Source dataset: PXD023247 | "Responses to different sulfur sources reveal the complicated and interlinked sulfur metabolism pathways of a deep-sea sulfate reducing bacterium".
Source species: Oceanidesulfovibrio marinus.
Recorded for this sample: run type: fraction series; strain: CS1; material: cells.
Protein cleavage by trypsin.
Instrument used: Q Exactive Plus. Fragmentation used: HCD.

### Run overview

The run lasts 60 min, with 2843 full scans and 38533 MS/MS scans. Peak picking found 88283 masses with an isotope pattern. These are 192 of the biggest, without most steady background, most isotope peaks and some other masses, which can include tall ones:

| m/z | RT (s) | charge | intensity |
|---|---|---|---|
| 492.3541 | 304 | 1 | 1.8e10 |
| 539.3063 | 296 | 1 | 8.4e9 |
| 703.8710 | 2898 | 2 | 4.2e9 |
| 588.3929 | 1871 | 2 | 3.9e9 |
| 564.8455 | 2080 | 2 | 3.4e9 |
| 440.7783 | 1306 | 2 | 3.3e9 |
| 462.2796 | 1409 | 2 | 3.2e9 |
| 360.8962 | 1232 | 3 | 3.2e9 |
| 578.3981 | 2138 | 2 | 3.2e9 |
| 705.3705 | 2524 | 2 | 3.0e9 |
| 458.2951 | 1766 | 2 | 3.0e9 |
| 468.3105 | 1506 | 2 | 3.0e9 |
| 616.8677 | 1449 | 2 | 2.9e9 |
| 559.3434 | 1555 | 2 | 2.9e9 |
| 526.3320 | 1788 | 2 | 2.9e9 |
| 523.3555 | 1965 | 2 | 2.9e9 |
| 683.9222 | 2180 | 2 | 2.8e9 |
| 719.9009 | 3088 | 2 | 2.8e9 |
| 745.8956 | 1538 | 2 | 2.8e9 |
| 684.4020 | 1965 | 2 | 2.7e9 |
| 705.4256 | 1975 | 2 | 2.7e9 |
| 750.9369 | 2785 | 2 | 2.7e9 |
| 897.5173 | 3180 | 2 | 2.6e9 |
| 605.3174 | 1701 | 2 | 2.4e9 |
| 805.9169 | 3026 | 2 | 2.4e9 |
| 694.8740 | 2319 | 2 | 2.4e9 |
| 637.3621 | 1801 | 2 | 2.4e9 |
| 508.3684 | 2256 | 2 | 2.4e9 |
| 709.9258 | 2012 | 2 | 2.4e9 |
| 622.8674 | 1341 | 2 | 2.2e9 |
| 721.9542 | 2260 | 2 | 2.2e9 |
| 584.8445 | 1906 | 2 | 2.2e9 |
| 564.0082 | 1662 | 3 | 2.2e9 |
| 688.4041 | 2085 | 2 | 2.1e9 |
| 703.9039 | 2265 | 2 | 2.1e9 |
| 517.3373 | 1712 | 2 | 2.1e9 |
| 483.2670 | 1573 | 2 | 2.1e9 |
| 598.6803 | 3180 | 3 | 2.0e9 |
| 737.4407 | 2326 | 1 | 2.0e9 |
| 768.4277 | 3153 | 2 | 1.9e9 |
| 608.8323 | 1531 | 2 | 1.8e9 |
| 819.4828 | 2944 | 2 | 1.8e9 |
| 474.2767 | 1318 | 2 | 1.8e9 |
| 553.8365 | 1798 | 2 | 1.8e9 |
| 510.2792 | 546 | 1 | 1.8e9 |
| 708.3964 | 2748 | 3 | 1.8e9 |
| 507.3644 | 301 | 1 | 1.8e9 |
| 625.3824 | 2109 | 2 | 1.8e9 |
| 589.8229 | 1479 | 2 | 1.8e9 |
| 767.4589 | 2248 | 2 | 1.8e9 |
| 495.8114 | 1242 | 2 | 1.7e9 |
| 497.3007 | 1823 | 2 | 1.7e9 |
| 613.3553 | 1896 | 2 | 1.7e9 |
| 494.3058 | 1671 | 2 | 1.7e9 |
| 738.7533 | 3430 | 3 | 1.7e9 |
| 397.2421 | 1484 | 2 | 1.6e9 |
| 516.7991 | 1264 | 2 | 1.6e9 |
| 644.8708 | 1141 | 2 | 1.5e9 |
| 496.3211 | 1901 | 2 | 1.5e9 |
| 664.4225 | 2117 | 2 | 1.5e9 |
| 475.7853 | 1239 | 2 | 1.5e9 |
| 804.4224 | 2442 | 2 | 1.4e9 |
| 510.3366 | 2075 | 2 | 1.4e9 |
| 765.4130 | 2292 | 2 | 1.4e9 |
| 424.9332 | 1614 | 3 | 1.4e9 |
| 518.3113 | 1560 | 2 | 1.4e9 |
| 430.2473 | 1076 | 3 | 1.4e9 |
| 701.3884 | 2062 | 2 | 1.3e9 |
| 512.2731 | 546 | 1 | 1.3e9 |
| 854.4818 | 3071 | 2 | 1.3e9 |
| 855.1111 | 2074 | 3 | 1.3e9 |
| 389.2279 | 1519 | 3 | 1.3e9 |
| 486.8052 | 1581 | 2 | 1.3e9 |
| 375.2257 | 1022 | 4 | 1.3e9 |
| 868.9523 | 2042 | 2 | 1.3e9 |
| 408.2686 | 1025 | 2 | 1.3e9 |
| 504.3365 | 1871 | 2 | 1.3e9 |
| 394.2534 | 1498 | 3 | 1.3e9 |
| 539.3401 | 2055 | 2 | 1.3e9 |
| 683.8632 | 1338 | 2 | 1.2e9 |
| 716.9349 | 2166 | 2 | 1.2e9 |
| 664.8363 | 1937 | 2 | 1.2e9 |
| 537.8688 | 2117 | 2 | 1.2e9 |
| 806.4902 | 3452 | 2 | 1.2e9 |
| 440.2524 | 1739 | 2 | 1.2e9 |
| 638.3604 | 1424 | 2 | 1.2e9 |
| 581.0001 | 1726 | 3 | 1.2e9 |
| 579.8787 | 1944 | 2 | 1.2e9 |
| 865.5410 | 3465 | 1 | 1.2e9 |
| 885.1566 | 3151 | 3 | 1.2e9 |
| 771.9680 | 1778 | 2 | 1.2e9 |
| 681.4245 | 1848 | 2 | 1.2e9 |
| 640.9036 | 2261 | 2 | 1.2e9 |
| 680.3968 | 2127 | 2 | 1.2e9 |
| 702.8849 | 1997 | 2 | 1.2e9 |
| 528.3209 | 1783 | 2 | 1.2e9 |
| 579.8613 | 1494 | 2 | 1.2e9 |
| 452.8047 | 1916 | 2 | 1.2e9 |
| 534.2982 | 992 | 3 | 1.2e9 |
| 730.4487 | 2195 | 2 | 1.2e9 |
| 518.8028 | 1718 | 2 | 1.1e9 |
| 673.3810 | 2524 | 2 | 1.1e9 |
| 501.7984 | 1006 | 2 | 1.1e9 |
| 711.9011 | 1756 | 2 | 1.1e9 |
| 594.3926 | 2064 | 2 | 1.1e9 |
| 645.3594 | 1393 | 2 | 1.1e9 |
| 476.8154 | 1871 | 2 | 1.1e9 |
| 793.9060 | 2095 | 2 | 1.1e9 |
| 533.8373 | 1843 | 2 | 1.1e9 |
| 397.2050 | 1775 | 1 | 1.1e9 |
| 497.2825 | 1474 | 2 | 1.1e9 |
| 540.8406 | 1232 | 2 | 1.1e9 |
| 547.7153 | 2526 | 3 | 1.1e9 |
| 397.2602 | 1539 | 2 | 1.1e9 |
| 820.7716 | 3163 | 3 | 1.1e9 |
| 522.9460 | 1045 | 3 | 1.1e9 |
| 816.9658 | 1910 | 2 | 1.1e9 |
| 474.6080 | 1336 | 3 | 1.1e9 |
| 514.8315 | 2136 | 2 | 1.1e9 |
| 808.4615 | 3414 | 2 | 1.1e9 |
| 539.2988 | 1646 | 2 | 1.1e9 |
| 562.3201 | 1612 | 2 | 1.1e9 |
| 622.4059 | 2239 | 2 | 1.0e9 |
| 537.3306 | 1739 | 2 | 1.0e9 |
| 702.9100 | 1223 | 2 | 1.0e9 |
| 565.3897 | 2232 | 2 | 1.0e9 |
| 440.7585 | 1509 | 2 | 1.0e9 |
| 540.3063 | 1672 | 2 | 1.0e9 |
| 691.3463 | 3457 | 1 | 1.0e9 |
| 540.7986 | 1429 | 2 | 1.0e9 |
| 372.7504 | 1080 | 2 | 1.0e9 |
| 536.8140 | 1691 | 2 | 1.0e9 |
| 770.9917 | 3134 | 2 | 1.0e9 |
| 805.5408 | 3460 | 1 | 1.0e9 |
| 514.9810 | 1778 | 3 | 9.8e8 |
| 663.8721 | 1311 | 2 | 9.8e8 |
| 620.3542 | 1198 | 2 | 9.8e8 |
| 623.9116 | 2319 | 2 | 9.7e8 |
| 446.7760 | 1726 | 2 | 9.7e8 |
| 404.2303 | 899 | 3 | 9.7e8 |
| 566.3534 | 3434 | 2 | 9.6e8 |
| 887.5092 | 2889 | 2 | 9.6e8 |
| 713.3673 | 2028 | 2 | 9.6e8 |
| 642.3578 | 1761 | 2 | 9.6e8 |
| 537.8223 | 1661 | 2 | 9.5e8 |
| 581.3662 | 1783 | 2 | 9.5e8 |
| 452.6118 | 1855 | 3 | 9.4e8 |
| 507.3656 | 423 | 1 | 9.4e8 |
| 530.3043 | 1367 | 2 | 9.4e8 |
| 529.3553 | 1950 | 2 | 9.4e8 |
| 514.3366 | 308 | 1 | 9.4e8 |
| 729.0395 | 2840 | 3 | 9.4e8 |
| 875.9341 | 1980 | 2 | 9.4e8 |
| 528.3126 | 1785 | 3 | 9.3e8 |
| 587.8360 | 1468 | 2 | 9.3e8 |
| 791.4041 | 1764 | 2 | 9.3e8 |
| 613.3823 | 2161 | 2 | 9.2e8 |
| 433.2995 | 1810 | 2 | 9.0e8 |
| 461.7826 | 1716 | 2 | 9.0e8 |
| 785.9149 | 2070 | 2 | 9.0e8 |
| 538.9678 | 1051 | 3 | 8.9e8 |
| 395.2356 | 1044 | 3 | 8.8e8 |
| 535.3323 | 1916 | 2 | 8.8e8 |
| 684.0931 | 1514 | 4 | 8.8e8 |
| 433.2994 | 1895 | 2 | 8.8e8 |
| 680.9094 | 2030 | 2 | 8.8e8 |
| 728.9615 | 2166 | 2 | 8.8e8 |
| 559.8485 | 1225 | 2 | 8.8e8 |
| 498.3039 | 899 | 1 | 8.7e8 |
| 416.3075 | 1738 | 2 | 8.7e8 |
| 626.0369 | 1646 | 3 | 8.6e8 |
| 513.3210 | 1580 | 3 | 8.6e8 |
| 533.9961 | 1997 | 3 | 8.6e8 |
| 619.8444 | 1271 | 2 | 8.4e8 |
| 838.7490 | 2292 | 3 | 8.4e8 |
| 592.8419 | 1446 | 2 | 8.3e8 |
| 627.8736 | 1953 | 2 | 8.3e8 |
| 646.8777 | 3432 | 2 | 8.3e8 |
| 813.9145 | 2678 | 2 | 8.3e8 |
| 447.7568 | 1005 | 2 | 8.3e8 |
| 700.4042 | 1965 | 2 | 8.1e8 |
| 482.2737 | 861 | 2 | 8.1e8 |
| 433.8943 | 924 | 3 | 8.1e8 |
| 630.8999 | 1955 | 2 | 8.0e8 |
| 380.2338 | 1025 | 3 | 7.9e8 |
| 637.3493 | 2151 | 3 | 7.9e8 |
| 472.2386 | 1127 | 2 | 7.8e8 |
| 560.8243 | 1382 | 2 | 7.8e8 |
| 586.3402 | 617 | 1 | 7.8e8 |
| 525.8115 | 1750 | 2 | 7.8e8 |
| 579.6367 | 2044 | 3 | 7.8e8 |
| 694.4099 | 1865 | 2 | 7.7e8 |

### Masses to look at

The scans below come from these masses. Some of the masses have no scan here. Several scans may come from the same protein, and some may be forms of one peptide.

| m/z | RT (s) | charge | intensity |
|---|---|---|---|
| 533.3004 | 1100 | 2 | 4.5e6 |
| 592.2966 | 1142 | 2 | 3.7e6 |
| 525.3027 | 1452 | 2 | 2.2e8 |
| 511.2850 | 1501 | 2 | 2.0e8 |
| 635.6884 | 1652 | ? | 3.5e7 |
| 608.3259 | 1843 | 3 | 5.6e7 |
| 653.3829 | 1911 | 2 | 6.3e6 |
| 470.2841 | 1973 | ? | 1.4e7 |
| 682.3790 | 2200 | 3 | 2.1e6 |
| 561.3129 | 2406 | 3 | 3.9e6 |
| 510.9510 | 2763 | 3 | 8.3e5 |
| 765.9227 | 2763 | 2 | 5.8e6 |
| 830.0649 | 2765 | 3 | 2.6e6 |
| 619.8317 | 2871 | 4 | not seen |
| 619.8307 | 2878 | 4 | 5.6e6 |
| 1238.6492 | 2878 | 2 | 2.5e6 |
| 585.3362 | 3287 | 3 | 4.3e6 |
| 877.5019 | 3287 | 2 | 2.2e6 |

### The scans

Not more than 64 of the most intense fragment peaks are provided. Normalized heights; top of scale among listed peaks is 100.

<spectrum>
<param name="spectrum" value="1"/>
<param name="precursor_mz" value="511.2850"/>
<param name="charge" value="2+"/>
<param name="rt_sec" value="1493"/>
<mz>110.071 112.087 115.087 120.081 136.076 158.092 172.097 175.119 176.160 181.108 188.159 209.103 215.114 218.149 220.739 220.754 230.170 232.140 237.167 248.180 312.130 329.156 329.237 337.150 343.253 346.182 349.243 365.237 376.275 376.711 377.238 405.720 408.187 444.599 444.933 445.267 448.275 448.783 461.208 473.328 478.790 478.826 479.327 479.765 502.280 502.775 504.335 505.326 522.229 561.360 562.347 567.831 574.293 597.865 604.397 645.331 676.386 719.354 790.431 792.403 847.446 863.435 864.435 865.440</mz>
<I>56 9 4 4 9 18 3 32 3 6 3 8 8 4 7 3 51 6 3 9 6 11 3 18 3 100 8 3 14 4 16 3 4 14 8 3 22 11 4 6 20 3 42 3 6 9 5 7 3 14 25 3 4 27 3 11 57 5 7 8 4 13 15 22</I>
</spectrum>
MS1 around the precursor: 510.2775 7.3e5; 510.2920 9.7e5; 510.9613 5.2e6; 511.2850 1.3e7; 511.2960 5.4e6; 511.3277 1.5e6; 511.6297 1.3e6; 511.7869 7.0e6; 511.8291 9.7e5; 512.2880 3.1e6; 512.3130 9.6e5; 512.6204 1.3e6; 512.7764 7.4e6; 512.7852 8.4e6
Top candidate: [TMT6plex]-FALDNGR
Match confidence: high
Protein: isocitrate dehydrogenase (NADP(+)) (E8L03_10170, A0ABX6NFC1)
Marked peaks: 175.119 is y1+ | 232.140 is y2+ | 346.182 is y3+ | 461.208 is y4+ | 574.293 is y5+ | 645.331 is y6+ | 377.238 is b1+ | 448.275 is b2+ | 561.360 is b3+ | 676.386 is b4+ | 790.431 is b5+ | 847.446 is b6+ | 158.092 is y1-NH3+ | 215.114 is y2-NH3+ | 329.156 is y3-NH3+ | 349.243 is a1+ | 502.280 is prec-H2O++ | 502.775 is prec-NH3++ | 112.087 is R-NH3 immonium | 120.081 is F immonium | 230.170 is cleaved tag

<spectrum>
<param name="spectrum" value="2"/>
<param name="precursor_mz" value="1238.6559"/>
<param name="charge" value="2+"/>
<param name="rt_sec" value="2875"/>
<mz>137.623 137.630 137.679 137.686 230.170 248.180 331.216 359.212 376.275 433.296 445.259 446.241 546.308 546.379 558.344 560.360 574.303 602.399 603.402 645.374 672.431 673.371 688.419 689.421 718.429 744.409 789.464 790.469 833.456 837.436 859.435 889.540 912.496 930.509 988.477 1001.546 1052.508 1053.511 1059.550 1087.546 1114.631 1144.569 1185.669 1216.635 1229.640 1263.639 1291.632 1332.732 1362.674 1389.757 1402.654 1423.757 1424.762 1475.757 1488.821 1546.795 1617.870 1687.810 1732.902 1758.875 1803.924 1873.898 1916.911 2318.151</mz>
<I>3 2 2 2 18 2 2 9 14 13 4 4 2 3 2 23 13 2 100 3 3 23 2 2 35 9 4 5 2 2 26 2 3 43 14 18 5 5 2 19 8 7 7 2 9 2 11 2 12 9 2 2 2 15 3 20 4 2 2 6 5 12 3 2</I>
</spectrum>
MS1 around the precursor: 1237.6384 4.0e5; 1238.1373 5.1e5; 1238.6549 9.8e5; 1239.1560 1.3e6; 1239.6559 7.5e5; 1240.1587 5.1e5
Top candidate: [TMT6plex]-ESQVADEVGFALAPDN[Deamidated]GLGK[TMT6plex]
Match confidence: high
Protein: Sugar ABC transporter substrate-binding protein (E8L03_11650, A0ABX6NKW4)
Marked peaks: 376.275 is y1+ | 433.296 is y2+ | 546.379 is y3+ | 603.402 is y4+ | 718.429 is y5+ | 833.456 is y6+ | 930.509 is y7+ | 1001.546 is y8+ | 1114.631 is y9+ | 1185.669 is y10+ | 1332.732 is y11+ | 1389.757 is y12+ | 1488.821 is y13+ | 1617.870 is y14+ | 1732.902 is y15+ | 1803.924 is y16+ | 1059.550 is y19++ | 359.212 is b1+ | 446.241 is b2+ | 574.303 is b3+ | 673.371 is b4+ | 744.409 is b5+ | 859.435 is b6+ | 988.477 is b7+ | 1087.546 is b8+ | 1144.569 is b9+ | 1291.632 is b10+ | 1362.674 is b11+ | 1475.757 is b12+ | 1546.795 is b13+ | 1758.875 is b15+ | 1873.898 is b16+ | 912.496 is y7-H2O+ | 331.216 is a1+ | 546.308 is a3+ | 645.374 is a4+ | 1263.639 is a10+ | 1229.640 is prec-H2O++ | 230.170 is cleaved tag

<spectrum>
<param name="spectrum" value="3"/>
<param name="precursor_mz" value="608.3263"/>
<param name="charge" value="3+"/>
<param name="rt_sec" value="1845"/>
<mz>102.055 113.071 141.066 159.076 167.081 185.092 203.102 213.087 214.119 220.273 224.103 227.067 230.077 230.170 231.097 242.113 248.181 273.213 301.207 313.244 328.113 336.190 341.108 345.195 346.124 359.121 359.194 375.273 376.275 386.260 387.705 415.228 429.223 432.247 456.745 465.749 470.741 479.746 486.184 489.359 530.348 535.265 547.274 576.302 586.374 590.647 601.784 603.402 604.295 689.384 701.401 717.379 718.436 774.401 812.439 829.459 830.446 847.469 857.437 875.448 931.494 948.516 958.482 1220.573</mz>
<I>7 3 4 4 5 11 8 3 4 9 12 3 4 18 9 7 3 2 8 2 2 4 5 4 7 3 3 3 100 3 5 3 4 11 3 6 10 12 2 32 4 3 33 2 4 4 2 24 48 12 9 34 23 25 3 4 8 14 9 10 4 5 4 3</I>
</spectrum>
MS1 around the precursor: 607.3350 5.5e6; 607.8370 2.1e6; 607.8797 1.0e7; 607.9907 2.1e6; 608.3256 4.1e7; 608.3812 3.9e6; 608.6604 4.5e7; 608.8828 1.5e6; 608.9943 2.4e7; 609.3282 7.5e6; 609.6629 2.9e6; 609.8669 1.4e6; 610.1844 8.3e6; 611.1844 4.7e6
Top candidate: no confident match

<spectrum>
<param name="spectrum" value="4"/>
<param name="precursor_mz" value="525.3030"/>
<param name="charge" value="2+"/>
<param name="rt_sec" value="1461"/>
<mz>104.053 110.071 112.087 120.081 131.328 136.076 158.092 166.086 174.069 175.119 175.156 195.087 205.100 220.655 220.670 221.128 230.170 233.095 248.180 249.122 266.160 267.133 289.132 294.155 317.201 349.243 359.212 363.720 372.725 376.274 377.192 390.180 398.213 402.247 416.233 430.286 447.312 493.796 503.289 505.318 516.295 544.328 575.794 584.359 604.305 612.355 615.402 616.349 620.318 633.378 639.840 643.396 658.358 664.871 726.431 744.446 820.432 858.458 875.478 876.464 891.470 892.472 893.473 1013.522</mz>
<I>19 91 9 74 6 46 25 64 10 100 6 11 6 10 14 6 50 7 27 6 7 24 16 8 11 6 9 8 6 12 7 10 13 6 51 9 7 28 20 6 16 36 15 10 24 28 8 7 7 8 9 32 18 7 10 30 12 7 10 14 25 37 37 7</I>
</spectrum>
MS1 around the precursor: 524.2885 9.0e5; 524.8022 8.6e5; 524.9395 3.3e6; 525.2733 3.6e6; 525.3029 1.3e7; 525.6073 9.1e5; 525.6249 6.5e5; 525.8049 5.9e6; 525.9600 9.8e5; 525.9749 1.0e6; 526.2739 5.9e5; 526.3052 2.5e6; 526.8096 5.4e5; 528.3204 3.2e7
Top candidate: [TMT6plex]-SLNVTMR
Match confidence: high
Protein: isocitrate dehydrogenase (NADP(+)) (E8L03_10170, A0ABX6NFC1)
Marked peaks: 175.119 is y1+ | 620.318 is y5+ | 317.201 is b1+ | 430.286 is b2+ | 544.328 is b3+ | 643.396 is b4+ | 744.446 is b5+ | 875.478 is b6+ | 158.092 is y1-NH3+ | 289.132 is y2-NH3+ | 390.180 is y3-NH3+ | 726.431 is b5-H2O+ | 858.458 is b6-NH3+ | 615.402 is a4+ | 516.295 is prec-H2O++ | 104.053 is M immonium | 112.087 is R-NH3 immonium | 230.170 is cleaved tag

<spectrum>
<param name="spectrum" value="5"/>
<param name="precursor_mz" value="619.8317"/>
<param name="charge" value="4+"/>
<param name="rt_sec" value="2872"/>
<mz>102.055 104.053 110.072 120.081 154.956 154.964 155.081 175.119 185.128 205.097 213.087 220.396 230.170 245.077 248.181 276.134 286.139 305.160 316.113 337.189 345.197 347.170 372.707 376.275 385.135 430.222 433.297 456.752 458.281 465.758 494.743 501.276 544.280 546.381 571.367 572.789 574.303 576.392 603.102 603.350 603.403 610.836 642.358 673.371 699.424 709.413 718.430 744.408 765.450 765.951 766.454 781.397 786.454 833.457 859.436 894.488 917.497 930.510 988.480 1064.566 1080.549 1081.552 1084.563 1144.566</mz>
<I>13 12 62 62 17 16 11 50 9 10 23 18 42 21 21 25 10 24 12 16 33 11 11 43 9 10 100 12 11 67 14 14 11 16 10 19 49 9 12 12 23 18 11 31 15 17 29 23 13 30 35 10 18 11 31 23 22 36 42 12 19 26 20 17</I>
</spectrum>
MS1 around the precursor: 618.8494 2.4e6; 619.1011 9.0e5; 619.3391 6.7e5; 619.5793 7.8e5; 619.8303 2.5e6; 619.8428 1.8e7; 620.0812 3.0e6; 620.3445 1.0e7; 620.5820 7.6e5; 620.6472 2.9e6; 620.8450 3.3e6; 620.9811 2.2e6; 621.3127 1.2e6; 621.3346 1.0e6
The same neutral mass as scan 2, at another charge and at about the same time. Shared peaks include that scan's b9+, y1+, y2+, y3+, y4+, y5+, y6+ and y7+.
Top candidate: [TMT6plex]-ESQVADEVGFALAPDN[Deamidated]GLGK[TMT6plex]
Match confidence: high
Protein: Sugar ABC transporter substrate-binding protein (E8L03_11650, A0ABX6NKW4)
Marked peaks: 376.275 is y1+ | 433.297 is y2+ | 546.381 is y3+ | 603.403 is y4+ | 718.430 is y5+ | 833.457 is y6+ | 930.510 is y7+ | 465.758 is y7++ | 501.276 is y8++ | 574.303 is b3+ | 673.371 is b4+ | 744.408 is b5+ | 859.436 is b6+ | 988.480 is b7+ | 1144.566 is b9+ | 456.752 is y7-H2O++ | 185.128 is int. AL | 205.097 is int. GF | 213.087 is int. PD | 245.077 is int. DE | 276.134 is int. GFA | 286.139 is int. VAD | 316.113 is int. ADE | 385.135 is int. PDN[Deamidated]G | 102.055 is E immonium | 120.081 is F immonium | 230.170 is cleaved tag

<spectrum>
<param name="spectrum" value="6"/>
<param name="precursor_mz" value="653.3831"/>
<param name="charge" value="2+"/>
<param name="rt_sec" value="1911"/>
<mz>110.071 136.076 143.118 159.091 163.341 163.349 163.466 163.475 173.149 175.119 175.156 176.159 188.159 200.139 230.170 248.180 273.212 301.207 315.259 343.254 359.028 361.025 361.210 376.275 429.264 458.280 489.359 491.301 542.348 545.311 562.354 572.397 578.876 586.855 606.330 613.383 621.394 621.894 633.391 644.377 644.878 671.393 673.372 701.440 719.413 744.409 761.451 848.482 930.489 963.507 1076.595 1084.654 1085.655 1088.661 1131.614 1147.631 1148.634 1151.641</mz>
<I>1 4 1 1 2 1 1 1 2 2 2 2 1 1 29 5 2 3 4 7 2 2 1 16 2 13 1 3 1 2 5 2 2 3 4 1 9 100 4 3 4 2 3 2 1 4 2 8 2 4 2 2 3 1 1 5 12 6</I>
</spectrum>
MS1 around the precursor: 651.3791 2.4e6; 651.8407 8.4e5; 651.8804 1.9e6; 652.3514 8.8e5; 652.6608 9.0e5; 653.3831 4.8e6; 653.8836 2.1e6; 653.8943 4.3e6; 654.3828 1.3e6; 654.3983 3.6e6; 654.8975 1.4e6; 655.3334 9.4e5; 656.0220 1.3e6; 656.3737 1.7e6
Top candidate: [TMT6plex]-LDSQAWK[TMT6plex]
Match confidence: high
Protein: Sugar ABC transporter substrate-binding protein (E8L03_11650, A0ABX6NKW4)
Marked peaks: 376.275 is y1+ | 562.354 is y2+ | 633.391 is y3+ | 761.451 is y4+ | 848.482 is y5+ | 963.507 is y6+ | 343.254 is b1+ | 458.280 is b2+ | 545.311 is b3+ | 673.372 is b4+ | 744.409 is b5+ | 930.489 is b6+ | 315.259 is a1+ | 644.377 is prec-H2O++ | 159.091 is W immonium | 230.170 is cleaved tag | 644.878 is prec-H2O++ M+1

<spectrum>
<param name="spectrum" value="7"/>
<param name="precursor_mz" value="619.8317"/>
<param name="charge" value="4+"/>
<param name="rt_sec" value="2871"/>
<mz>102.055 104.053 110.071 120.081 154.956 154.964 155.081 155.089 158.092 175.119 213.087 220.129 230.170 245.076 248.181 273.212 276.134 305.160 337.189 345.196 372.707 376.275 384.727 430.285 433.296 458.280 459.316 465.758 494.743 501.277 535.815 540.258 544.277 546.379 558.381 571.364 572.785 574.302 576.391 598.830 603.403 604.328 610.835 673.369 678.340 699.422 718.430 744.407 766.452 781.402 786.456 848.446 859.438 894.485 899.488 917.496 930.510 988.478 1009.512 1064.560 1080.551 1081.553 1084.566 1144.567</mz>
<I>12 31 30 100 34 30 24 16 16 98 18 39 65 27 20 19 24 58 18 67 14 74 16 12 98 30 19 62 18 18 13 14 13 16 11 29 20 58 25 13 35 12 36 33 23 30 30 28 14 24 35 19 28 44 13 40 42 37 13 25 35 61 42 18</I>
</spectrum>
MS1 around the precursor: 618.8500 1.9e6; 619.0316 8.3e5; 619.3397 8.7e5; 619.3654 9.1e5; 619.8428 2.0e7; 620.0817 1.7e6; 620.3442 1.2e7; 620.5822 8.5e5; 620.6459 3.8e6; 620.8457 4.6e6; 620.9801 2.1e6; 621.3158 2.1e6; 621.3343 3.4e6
Same precursor as scan 5 and at about the same time. The peaks in common include that scan's y1+, y2+, y3+, y4+, y5+, y7+, y7++ and y8++.
Top candidate: [TMT6plex]-ESQVADEVGFALAPDN[Deamidated]GLGK[TMT6plex]
Match confidence: high
Protein: Sugar ABC transporter substrate-binding protein (E8L03_11650, A0ABX6NKW4)
Marked peaks: 376.275 is y1+ | 433.296 is y2+ | 546.379 is y3+ | 603.403 is y4+ | 718.430 is y5+ | 930.510 is y7+ | 465.758 is y7++ | 501.277 is y8++ | 574.302 is b3+ | 673.369 is b4+ | 744.407 is b5+ | 859.438 is b6+ | 988.478 is b7+ | 1144.567 is b9+ | 276.134 is int. GFA | 102.055 is E immonium | 120.081 is F immonium | 230.170 is cleaved tag

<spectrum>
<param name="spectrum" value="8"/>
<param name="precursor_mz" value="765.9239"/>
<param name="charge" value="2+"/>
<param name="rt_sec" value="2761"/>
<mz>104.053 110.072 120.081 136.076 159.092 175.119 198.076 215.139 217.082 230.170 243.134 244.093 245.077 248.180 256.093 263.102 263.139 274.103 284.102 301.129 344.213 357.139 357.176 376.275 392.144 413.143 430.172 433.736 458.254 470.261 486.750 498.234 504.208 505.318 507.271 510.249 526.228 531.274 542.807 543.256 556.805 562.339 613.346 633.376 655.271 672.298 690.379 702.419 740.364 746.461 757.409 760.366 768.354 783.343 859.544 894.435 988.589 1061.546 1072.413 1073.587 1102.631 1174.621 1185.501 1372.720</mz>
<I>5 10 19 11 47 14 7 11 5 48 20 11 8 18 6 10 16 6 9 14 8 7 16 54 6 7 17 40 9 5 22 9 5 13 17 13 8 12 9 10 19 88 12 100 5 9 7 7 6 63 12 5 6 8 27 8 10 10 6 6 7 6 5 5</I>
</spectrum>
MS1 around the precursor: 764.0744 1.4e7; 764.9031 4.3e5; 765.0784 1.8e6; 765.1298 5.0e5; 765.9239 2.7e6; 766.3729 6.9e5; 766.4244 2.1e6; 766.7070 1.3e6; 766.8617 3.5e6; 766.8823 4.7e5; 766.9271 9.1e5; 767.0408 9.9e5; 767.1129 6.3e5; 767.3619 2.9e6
Top candidate: LEWNELLAGEK[TMT6plex]
Match confidence: high
Protein: isocitrate dehydrogenase (NADP(+)) (E8L03_10170, A0ABX6NFC1)
Marked peaks: 376.275 is y1+ | 505.318 is y2+ | 562.339 is y3+ | 633.376 is y4+ | 746.461 is y5+ | 859.544 is y6+ | 988.589 is y7+ | 1102.631 is y8+ | 243.134 is b2+ | 543.256 is b4+ | 672.298 is b5+ | 526.228 is b4-NH3+ | 655.271 is b5-NH3+ | 768.354 is b6-NH3+ | 215.139 is a2+ | 757.409 is prec-NH3++ | 244.093 is int. NE | 301.129 is int. WN | 357.176 is int. NEL | 430.172 is int. EWN | 470.261 is int. NELL | 159.092 is W immonium | 230.170 is cleaved tag

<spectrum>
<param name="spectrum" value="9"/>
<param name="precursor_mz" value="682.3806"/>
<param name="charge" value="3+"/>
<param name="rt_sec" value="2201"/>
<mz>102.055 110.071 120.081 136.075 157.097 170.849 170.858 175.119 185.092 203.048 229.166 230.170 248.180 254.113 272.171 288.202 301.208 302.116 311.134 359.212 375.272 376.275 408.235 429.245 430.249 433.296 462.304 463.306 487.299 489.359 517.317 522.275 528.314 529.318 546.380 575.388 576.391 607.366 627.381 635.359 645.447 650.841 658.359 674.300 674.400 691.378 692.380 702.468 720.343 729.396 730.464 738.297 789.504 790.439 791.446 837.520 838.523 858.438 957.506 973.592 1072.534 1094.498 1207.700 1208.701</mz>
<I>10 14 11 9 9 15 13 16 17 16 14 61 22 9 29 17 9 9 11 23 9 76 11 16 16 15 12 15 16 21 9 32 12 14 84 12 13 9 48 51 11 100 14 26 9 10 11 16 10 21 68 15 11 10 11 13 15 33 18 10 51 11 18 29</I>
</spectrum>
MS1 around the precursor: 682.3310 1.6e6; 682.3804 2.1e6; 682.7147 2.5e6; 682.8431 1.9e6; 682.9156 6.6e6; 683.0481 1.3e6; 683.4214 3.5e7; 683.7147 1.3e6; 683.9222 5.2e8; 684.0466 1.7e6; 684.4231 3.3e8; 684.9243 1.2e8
Top candidate: [TMT6plex]-EELGAEVDPSSGVGIK[TMT6plex]
Match confidence: high
Protein: isocitrate dehydrogenase (NADP(+)) (E8L03_10170, A0ABX6NFC1)
Marked peaks: 376.275 is y1+ | 489.359 is y2+ | 546.380 is y3+ | 645.447 is y4+ | 702.468 is y5+ | 789.504 is y6+ | 973.592 is y8+ | 487.299 is y8++ | 359.212 is b1+ | 658.359 is b4+ | 729.396 is b5+ | 858.438 is b6+ | 957.506 is b7+ | 1072.534 is b8+ | 102.055 is E immonium | 230.170 is cleaved tag

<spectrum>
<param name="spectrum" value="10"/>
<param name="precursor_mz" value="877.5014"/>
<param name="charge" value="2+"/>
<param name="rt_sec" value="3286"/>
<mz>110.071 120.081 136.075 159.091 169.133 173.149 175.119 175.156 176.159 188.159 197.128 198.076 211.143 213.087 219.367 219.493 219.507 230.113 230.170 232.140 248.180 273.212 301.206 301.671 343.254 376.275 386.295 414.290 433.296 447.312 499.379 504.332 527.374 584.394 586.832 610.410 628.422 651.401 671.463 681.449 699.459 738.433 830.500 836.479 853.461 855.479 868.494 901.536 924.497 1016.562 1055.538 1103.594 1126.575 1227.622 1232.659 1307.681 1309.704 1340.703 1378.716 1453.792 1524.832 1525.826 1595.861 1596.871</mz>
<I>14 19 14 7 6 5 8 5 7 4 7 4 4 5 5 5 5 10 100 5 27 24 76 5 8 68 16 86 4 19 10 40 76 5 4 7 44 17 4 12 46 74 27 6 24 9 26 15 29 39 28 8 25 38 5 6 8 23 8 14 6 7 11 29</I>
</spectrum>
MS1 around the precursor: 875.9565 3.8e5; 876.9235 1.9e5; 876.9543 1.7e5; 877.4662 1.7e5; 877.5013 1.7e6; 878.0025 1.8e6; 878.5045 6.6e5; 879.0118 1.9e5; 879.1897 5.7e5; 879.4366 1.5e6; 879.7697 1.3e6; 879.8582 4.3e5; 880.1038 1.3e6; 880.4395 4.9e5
Top candidate: [TMT6plex]-ALLTAMADSFGAK[TMT6plex]
Match confidence: high
Protein: Sugar ABC transporter substrate-binding protein (E8L03_11650, A0ABX6NKW4)
Marked peaks: 376.275 is y1+ | 447.312 is y2+ | 504.332 is y3+ | 651.401 is y4+ | 738.433 is y5+ | 853.461 is y6+ | 924.497 is y7+ | 1055.538 is y8+ | 1126.575 is y9+ | 1227.622 is y10+ | 1340.703 is y11+ | 1453.792 is y12+ | 301.206 is b1+ | 414.290 is b2+ | 527.374 is b3+ | 628.422 is b4+ | 699.459 is b5+ | 830.500 is b6+ | 901.536 is b7+ | 1016.562 is b8+ | 1103.594 is b9+ | 1307.681 is b11+ | 1378.716 is b12+ | 610.410 is b4-H2O+ | 681.449 is b5-H2O+ | 1232.659 is b10-H2O+ | 273.212 is a1+ | 386.295 is a2+ | 499.379 is a3+ | 671.463 is a5+ | 868.494 is prec-H2O++ | 120.081 is F immonium | 230.170 is cleaved tag

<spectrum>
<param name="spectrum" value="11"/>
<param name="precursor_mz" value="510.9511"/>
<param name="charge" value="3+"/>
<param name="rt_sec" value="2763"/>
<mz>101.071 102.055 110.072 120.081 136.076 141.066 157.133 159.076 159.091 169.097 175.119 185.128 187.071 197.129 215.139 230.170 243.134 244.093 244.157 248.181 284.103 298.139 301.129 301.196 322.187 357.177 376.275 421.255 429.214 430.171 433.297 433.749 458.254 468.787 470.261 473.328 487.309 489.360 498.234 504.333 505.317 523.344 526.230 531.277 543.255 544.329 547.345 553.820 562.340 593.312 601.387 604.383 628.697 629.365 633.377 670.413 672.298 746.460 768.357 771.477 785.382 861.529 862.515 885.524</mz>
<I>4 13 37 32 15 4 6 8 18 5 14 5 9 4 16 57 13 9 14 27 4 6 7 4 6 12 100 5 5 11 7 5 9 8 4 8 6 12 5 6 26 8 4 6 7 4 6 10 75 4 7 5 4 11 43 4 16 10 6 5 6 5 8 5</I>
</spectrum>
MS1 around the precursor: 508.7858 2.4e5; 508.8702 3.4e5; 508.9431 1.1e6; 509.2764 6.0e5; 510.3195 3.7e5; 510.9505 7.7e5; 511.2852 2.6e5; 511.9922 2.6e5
Same neutral mass as scan 8, in a different charge state and at about the same time. Shared peaks include that scan's b2+, b4+, b5+, y1+, y2+, y3+, y4+ and y5+.
Top candidate: LEWNELLAGEK[TMT6plex]
Match confidence: high
Protein: isocitrate dehydrogenase (NADP(+)) (E8L03_10170, A0ABX6NFC1)
Marked peaks: 376.275 is y1+ | 505.317 is y2+ | 562.340 is y3+ | 633.377 is y4+ | 746.460 is y5+ | 243.134 is b2+ | 429.214 is b3+ | 543.255 is b4+ | 672.298 is b5+ | 785.382 is b6+ | 487.309 is y2-H2O+ | 244.157 is y2-H2O++ | 544.329 is y3-H2O+ | 526.230 is b4-NH3+ | 768.357 is b6-NH3+ | 215.139 is a2+ | 157.133 is int. LA-CO | 159.076 is int. GE-CO | 185.128 is int. LA | 187.071 is int. GE | 244.093 is int. NE | 301.129 is int. WN | 357.177 is int. NEL | 430.171 is int. EWN | 470.261 is int. NELL | 102.055 is E immonium | 159.091 is W immonium | 230.170 is cleaved tag

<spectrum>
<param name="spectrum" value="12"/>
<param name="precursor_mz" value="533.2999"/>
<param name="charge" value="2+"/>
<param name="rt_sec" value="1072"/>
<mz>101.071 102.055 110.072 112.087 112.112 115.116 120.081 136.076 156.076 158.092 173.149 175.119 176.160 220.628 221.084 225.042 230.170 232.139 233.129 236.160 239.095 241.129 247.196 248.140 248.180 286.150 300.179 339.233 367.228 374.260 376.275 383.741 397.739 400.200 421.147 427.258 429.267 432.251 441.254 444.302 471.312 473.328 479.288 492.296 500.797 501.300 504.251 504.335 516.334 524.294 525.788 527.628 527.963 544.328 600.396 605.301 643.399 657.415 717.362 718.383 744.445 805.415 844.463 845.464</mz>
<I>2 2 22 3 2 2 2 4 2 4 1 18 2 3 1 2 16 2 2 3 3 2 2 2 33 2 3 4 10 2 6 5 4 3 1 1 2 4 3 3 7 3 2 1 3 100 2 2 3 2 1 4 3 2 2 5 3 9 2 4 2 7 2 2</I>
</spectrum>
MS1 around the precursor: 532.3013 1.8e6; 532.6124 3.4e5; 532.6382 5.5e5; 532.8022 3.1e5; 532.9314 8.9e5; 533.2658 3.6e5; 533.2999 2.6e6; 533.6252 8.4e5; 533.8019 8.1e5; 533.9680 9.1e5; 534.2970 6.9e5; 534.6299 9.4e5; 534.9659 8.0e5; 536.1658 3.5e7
Compared with scan 4, the neutral mass is about 15.99 Da heavier. The peaks in common include that scan's b3+, b4+, b5+ and y1+.
Top candidate: [TMT6plex]-SLNVTM[Oxidation]R
Match confidence: fairly high
Protein: isocitrate dehydrogenase (NADP(+)) (E8L03_10170, A0ABX6NFC1)
Marked peaks: 175.119 is y1+ | 544.328 is b3+ | 643.399 is b4+ | 744.445 is b5+ | 158.092 is y1-NH3+ | 504.251 is y4-H2O+ | 516.334 is a3+ | 501.300 is prec-CH4SO++ | 524.294 is prec-H2O++ | 112.087 is R-NH3 immonium | 230.170 is cleaved tag

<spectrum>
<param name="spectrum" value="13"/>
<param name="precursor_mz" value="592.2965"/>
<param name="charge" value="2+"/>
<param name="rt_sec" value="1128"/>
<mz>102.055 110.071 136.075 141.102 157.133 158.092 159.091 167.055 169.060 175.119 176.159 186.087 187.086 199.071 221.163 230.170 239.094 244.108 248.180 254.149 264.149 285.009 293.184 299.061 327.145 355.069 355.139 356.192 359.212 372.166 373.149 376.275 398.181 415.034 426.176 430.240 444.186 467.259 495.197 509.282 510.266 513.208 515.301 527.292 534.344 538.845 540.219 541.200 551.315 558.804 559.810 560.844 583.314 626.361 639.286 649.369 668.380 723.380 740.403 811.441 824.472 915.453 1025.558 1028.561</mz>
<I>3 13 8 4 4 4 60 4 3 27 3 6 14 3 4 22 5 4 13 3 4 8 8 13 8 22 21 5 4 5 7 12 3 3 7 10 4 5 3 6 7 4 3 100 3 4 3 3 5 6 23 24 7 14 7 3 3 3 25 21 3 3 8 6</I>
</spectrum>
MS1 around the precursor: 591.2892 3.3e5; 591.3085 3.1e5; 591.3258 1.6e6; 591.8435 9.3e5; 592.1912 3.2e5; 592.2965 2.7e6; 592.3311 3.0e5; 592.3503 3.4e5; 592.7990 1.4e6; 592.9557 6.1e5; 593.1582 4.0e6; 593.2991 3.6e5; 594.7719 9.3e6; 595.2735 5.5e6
Top candidate: EGWANVPPGTR
Match confidence: high
Protein: Sugar ABC transporter substrate-binding protein (E8L03_11650, A0ABX6NKW4)
Marked peaks: 175.119 is y1+ | 430.240 is y4+ | 527.292 is y5+ | 264.149 is y5++ | 626.361 is y6+ | 740.403 is y7+ | 811.441 is y8+ | 373.149 is b3+ | 444.186 is b4+ | 158.092 is y1-NH3+ | 509.282 is y5-H2O+ | 510.266 is y5-NH3+ | 723.380 is y7-NH3+ | 169.060 is b2-H2O+ | 355.139 is b3-H2O+ | 426.176 is b4-H2O+ | 540.219 is b5-H2O+ | 541.200 is b5-NH3+ | 639.286 is b6-H2O+ | 102.055 is a1+ | 186.087 is int. AN | 244.108 is int. GW | 372.166 is int. WAN | 159.091 is W immonium

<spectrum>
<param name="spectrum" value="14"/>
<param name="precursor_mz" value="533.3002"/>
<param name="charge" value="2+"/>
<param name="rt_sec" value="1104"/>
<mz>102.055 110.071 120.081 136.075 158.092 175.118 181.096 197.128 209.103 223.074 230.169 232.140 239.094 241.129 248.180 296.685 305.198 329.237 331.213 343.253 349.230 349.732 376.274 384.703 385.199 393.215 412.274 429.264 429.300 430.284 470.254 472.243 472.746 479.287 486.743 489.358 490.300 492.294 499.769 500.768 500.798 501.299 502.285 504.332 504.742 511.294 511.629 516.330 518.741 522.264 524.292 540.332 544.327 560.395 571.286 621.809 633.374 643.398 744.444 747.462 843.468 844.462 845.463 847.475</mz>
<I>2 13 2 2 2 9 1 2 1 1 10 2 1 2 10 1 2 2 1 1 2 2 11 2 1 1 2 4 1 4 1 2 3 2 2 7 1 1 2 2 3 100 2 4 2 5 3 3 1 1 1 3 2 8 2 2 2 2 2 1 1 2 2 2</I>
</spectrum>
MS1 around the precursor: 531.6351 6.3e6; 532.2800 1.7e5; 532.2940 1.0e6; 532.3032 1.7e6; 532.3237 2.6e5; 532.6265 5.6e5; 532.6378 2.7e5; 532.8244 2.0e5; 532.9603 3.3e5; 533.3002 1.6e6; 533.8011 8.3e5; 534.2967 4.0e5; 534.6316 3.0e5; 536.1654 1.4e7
Same precursor as scan 12. Shared peaks include that scan's b3+, b4+, b5+ and y1+.
Top candidate: [TMT6plex]-SLNVTM[Oxidation]R
Match confidence: fairly high
Protein: isocitrate dehydrogenase (NADP(+)) (E8L03_10170, A0ABX6NFC1)
Marked peaks: 175.118 is y1+ | 522.264 is y4+ | 430.284 is b2+ | 544.327 is b3+ | 643.398 is b4+ | 744.444 is b5+ | 158.092 is y1-NH3+ | 412.274 is b2-H2O+ | 516.330 is a3+ | 501.299 is prec-CH4SO++ | 524.292 is prec-H2O++ | 230.169 is cleaved tag

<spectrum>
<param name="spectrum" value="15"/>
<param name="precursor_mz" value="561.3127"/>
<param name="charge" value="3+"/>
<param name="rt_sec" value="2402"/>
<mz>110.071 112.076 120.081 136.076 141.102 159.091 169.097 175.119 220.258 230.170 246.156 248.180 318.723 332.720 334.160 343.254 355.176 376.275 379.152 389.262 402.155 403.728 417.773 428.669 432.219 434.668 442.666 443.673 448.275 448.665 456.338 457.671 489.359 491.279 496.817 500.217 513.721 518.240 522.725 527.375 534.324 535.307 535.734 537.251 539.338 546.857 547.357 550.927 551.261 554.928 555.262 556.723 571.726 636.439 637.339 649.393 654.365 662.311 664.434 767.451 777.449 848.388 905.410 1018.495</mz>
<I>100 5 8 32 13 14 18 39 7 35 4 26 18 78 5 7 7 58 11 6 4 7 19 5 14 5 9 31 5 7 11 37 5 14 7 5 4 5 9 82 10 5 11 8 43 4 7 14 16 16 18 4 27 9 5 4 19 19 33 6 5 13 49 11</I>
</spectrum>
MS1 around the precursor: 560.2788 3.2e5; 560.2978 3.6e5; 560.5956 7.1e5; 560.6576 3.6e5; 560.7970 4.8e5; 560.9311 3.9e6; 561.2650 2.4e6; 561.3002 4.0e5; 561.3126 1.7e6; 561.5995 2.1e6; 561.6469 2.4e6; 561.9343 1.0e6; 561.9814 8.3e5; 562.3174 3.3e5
Top candidate: [TMT6plex]-LLAHIGWTEAADR
Match confidence: high
Protein: isocitrate dehydrogenase (NADP(+)) (E8L03_10170, A0ABX6NFC1)
Marked peaks: 175.119 is y1+ | 432.219 is y4+ | 662.311 is y6+ | 848.388 is y7+ | 905.410 is y8+ | 1018.495 is y9+ | 343.254 is b1+ | 456.338 is b2+ | 527.375 is b3+ | 664.434 is b4+ | 332.720 is b4++ | 389.262 is b5++ | 417.773 is b6++ | 636.439 is a4+ | 110.071 is H immonium | 159.091 is W immonium | 230.170 is cleaved tag

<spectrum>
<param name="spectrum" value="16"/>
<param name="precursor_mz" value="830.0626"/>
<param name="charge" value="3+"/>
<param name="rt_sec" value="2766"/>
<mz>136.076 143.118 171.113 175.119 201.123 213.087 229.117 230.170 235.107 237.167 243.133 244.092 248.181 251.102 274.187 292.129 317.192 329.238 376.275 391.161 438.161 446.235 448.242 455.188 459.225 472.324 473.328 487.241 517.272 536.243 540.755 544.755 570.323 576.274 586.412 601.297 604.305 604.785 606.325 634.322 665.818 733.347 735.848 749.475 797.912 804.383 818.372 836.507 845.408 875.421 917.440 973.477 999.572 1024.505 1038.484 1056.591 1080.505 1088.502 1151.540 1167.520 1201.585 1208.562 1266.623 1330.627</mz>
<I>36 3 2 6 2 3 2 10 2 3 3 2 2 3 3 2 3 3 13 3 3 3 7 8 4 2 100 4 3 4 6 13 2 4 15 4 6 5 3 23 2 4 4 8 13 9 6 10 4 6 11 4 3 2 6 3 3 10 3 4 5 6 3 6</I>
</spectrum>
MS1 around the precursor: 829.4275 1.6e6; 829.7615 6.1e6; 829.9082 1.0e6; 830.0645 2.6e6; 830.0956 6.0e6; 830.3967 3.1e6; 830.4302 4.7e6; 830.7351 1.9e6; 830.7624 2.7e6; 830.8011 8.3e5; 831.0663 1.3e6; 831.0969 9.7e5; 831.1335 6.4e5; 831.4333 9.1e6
Top candidate: [TMT6plex]-ENTEDVYAGIEYAAESAEAAR
Match confidence: high
Protein: isocitrate dehydrogenase (NADP(+)) (E8L03_10170, A0ABX6NFC1)
Marked peaks: 175.119 is y1+ | 317.192 is y3+ | 446.235 is y4+ | 517.272 is y5+ | 604.305 is y6+ | 733.347 is y7+ | 804.383 is y8+ | 875.421 is y9+ | 1038.484 is y10+ | 1167.520 is y11+ | 818.372 is b5+ | 917.440 is b6+ | 1080.505 is b7+ | 1151.540 is b8+ | 1208.562 is b9+ | 292.129 is int. YAG | 136.076 is Y immonium | 230.170 is cleaved tag
Further peaks fit a co-eluting peptide: [TMT6plex]-AM[Oxidation]WPNQDLETGYSYLPK[TMT6plex], 3+, precursor 829.76. Ions: 376.275 is y1+ | 448.242 is b2+ | 473.328 is y2+ | 586.412 is y3+ | 634.322 is b3+ | 749.475 is y4+ | 836.507 is y5+ | 973.477 is b6+ | 999.572 is y6+ | 1056.591 is y7+ | 1088.502 is b7+ | 1201.585 is b8+ | 1330.627 is b9+

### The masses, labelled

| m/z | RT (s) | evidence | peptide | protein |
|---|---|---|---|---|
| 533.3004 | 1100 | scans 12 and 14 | [TMT6plex]-SLNVTM[Oxidation]R | isocitrate dehydrogenase (NADP(+)) (A0ABX6NFC1) |
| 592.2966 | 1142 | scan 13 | EGWANVPPGTR | Sugar ABC transporter substrate-binding protein (A0ABX6NKW4) |
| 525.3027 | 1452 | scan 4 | [TMT6plex]-SLNVTMR | isocitrate dehydrogenase (NADP(+)) (A0ABX6NFC1) |
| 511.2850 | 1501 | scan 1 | [TMT6plex]-FALDNGR | isocitrate dehydrogenase (NADP(+)) (A0ABX6NFC1) |
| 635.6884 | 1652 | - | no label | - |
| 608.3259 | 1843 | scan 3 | no label | - |
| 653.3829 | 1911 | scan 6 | [TMT6plex]-LDSQAWK[TMT6plex] | Sugar ABC transporter substrate-binding protein (A0ABX6NKW4) |
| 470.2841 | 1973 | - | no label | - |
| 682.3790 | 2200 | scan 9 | [TMT6plex]-EELGAEVDPSSGVGIK[TMT6plex] | isocitrate dehydrogenase (NADP(+)) (A0ABX6NFC1) |
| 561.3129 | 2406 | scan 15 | [TMT6plex]-LLAHIGWTEAADR | isocitrate dehydrogenase (NADP(+)) (A0ABX6NFC1) |
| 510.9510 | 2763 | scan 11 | LEWNELLAGEK[TMT6plex] | isocitrate dehydrogenase (NADP(+)) (A0ABX6NFC1) |
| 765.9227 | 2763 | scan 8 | LEWNELLAGEK[TMT6plex] | isocitrate dehydrogenase (NADP(+)) (A0ABX6NFC1) |
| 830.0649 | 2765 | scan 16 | [TMT6plex]-ENTEDVYAGIEYAAESAEAAR | isocitrate dehydrogenase (NADP(+)) (A0ABX6NFC1) |
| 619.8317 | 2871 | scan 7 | [TMT6plex]-ESQVADEVGFALAPDN[Deamidated]GLGK[TMT6plex] | Sugar ABC transporter substrate-binding protein (A0ABX6NKW4) |
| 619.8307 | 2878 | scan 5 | [TMT6plex]-ESQVADEVGFALAPDN[Deamidated]GLGK[TMT6plex] | Sugar ABC transporter substrate-binding protein (A0ABX6NKW4) |
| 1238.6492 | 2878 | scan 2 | [TMT6plex]-ESQVADEVGFALAPDN[Deamidated]GLGK[TMT6plex] | Sugar ABC transporter substrate-binding protein (A0ABX6NKW4) |
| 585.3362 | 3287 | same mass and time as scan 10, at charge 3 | [TMT6plex]-ALLTAMADSFGAK[TMT6plex] | Sugar ABC transporter substrate-binding protein (A0ABX6NKW4) |
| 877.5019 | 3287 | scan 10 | [TMT6plex]-ALLTAMADSFGAK[TMT6plex] | Sugar ABC transporter substrate-binding protein (A0ABX6NKW4) |

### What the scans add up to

- Scans 1, 4, 8, 9, 11, 12, 14, 15 and 16: 6 peptides of isocitrate dehydrogenase (NADP(+)) (E8L03_10170, A0ABX6NFC1). These scans cover residues 39-49, 87-93, 128-148, 155-170, 187-193 and 329-341 of its 382 residues.
- Scans 2, 5, 6, 7, 10 and 13: 4 peptides of Sugar ABC transporter substrate-binding protein (E8L03_11650, A0ABX6NKW4). These scans cover residues 182-194, 204-210, 263-282 and 324-334 of its 426 residues.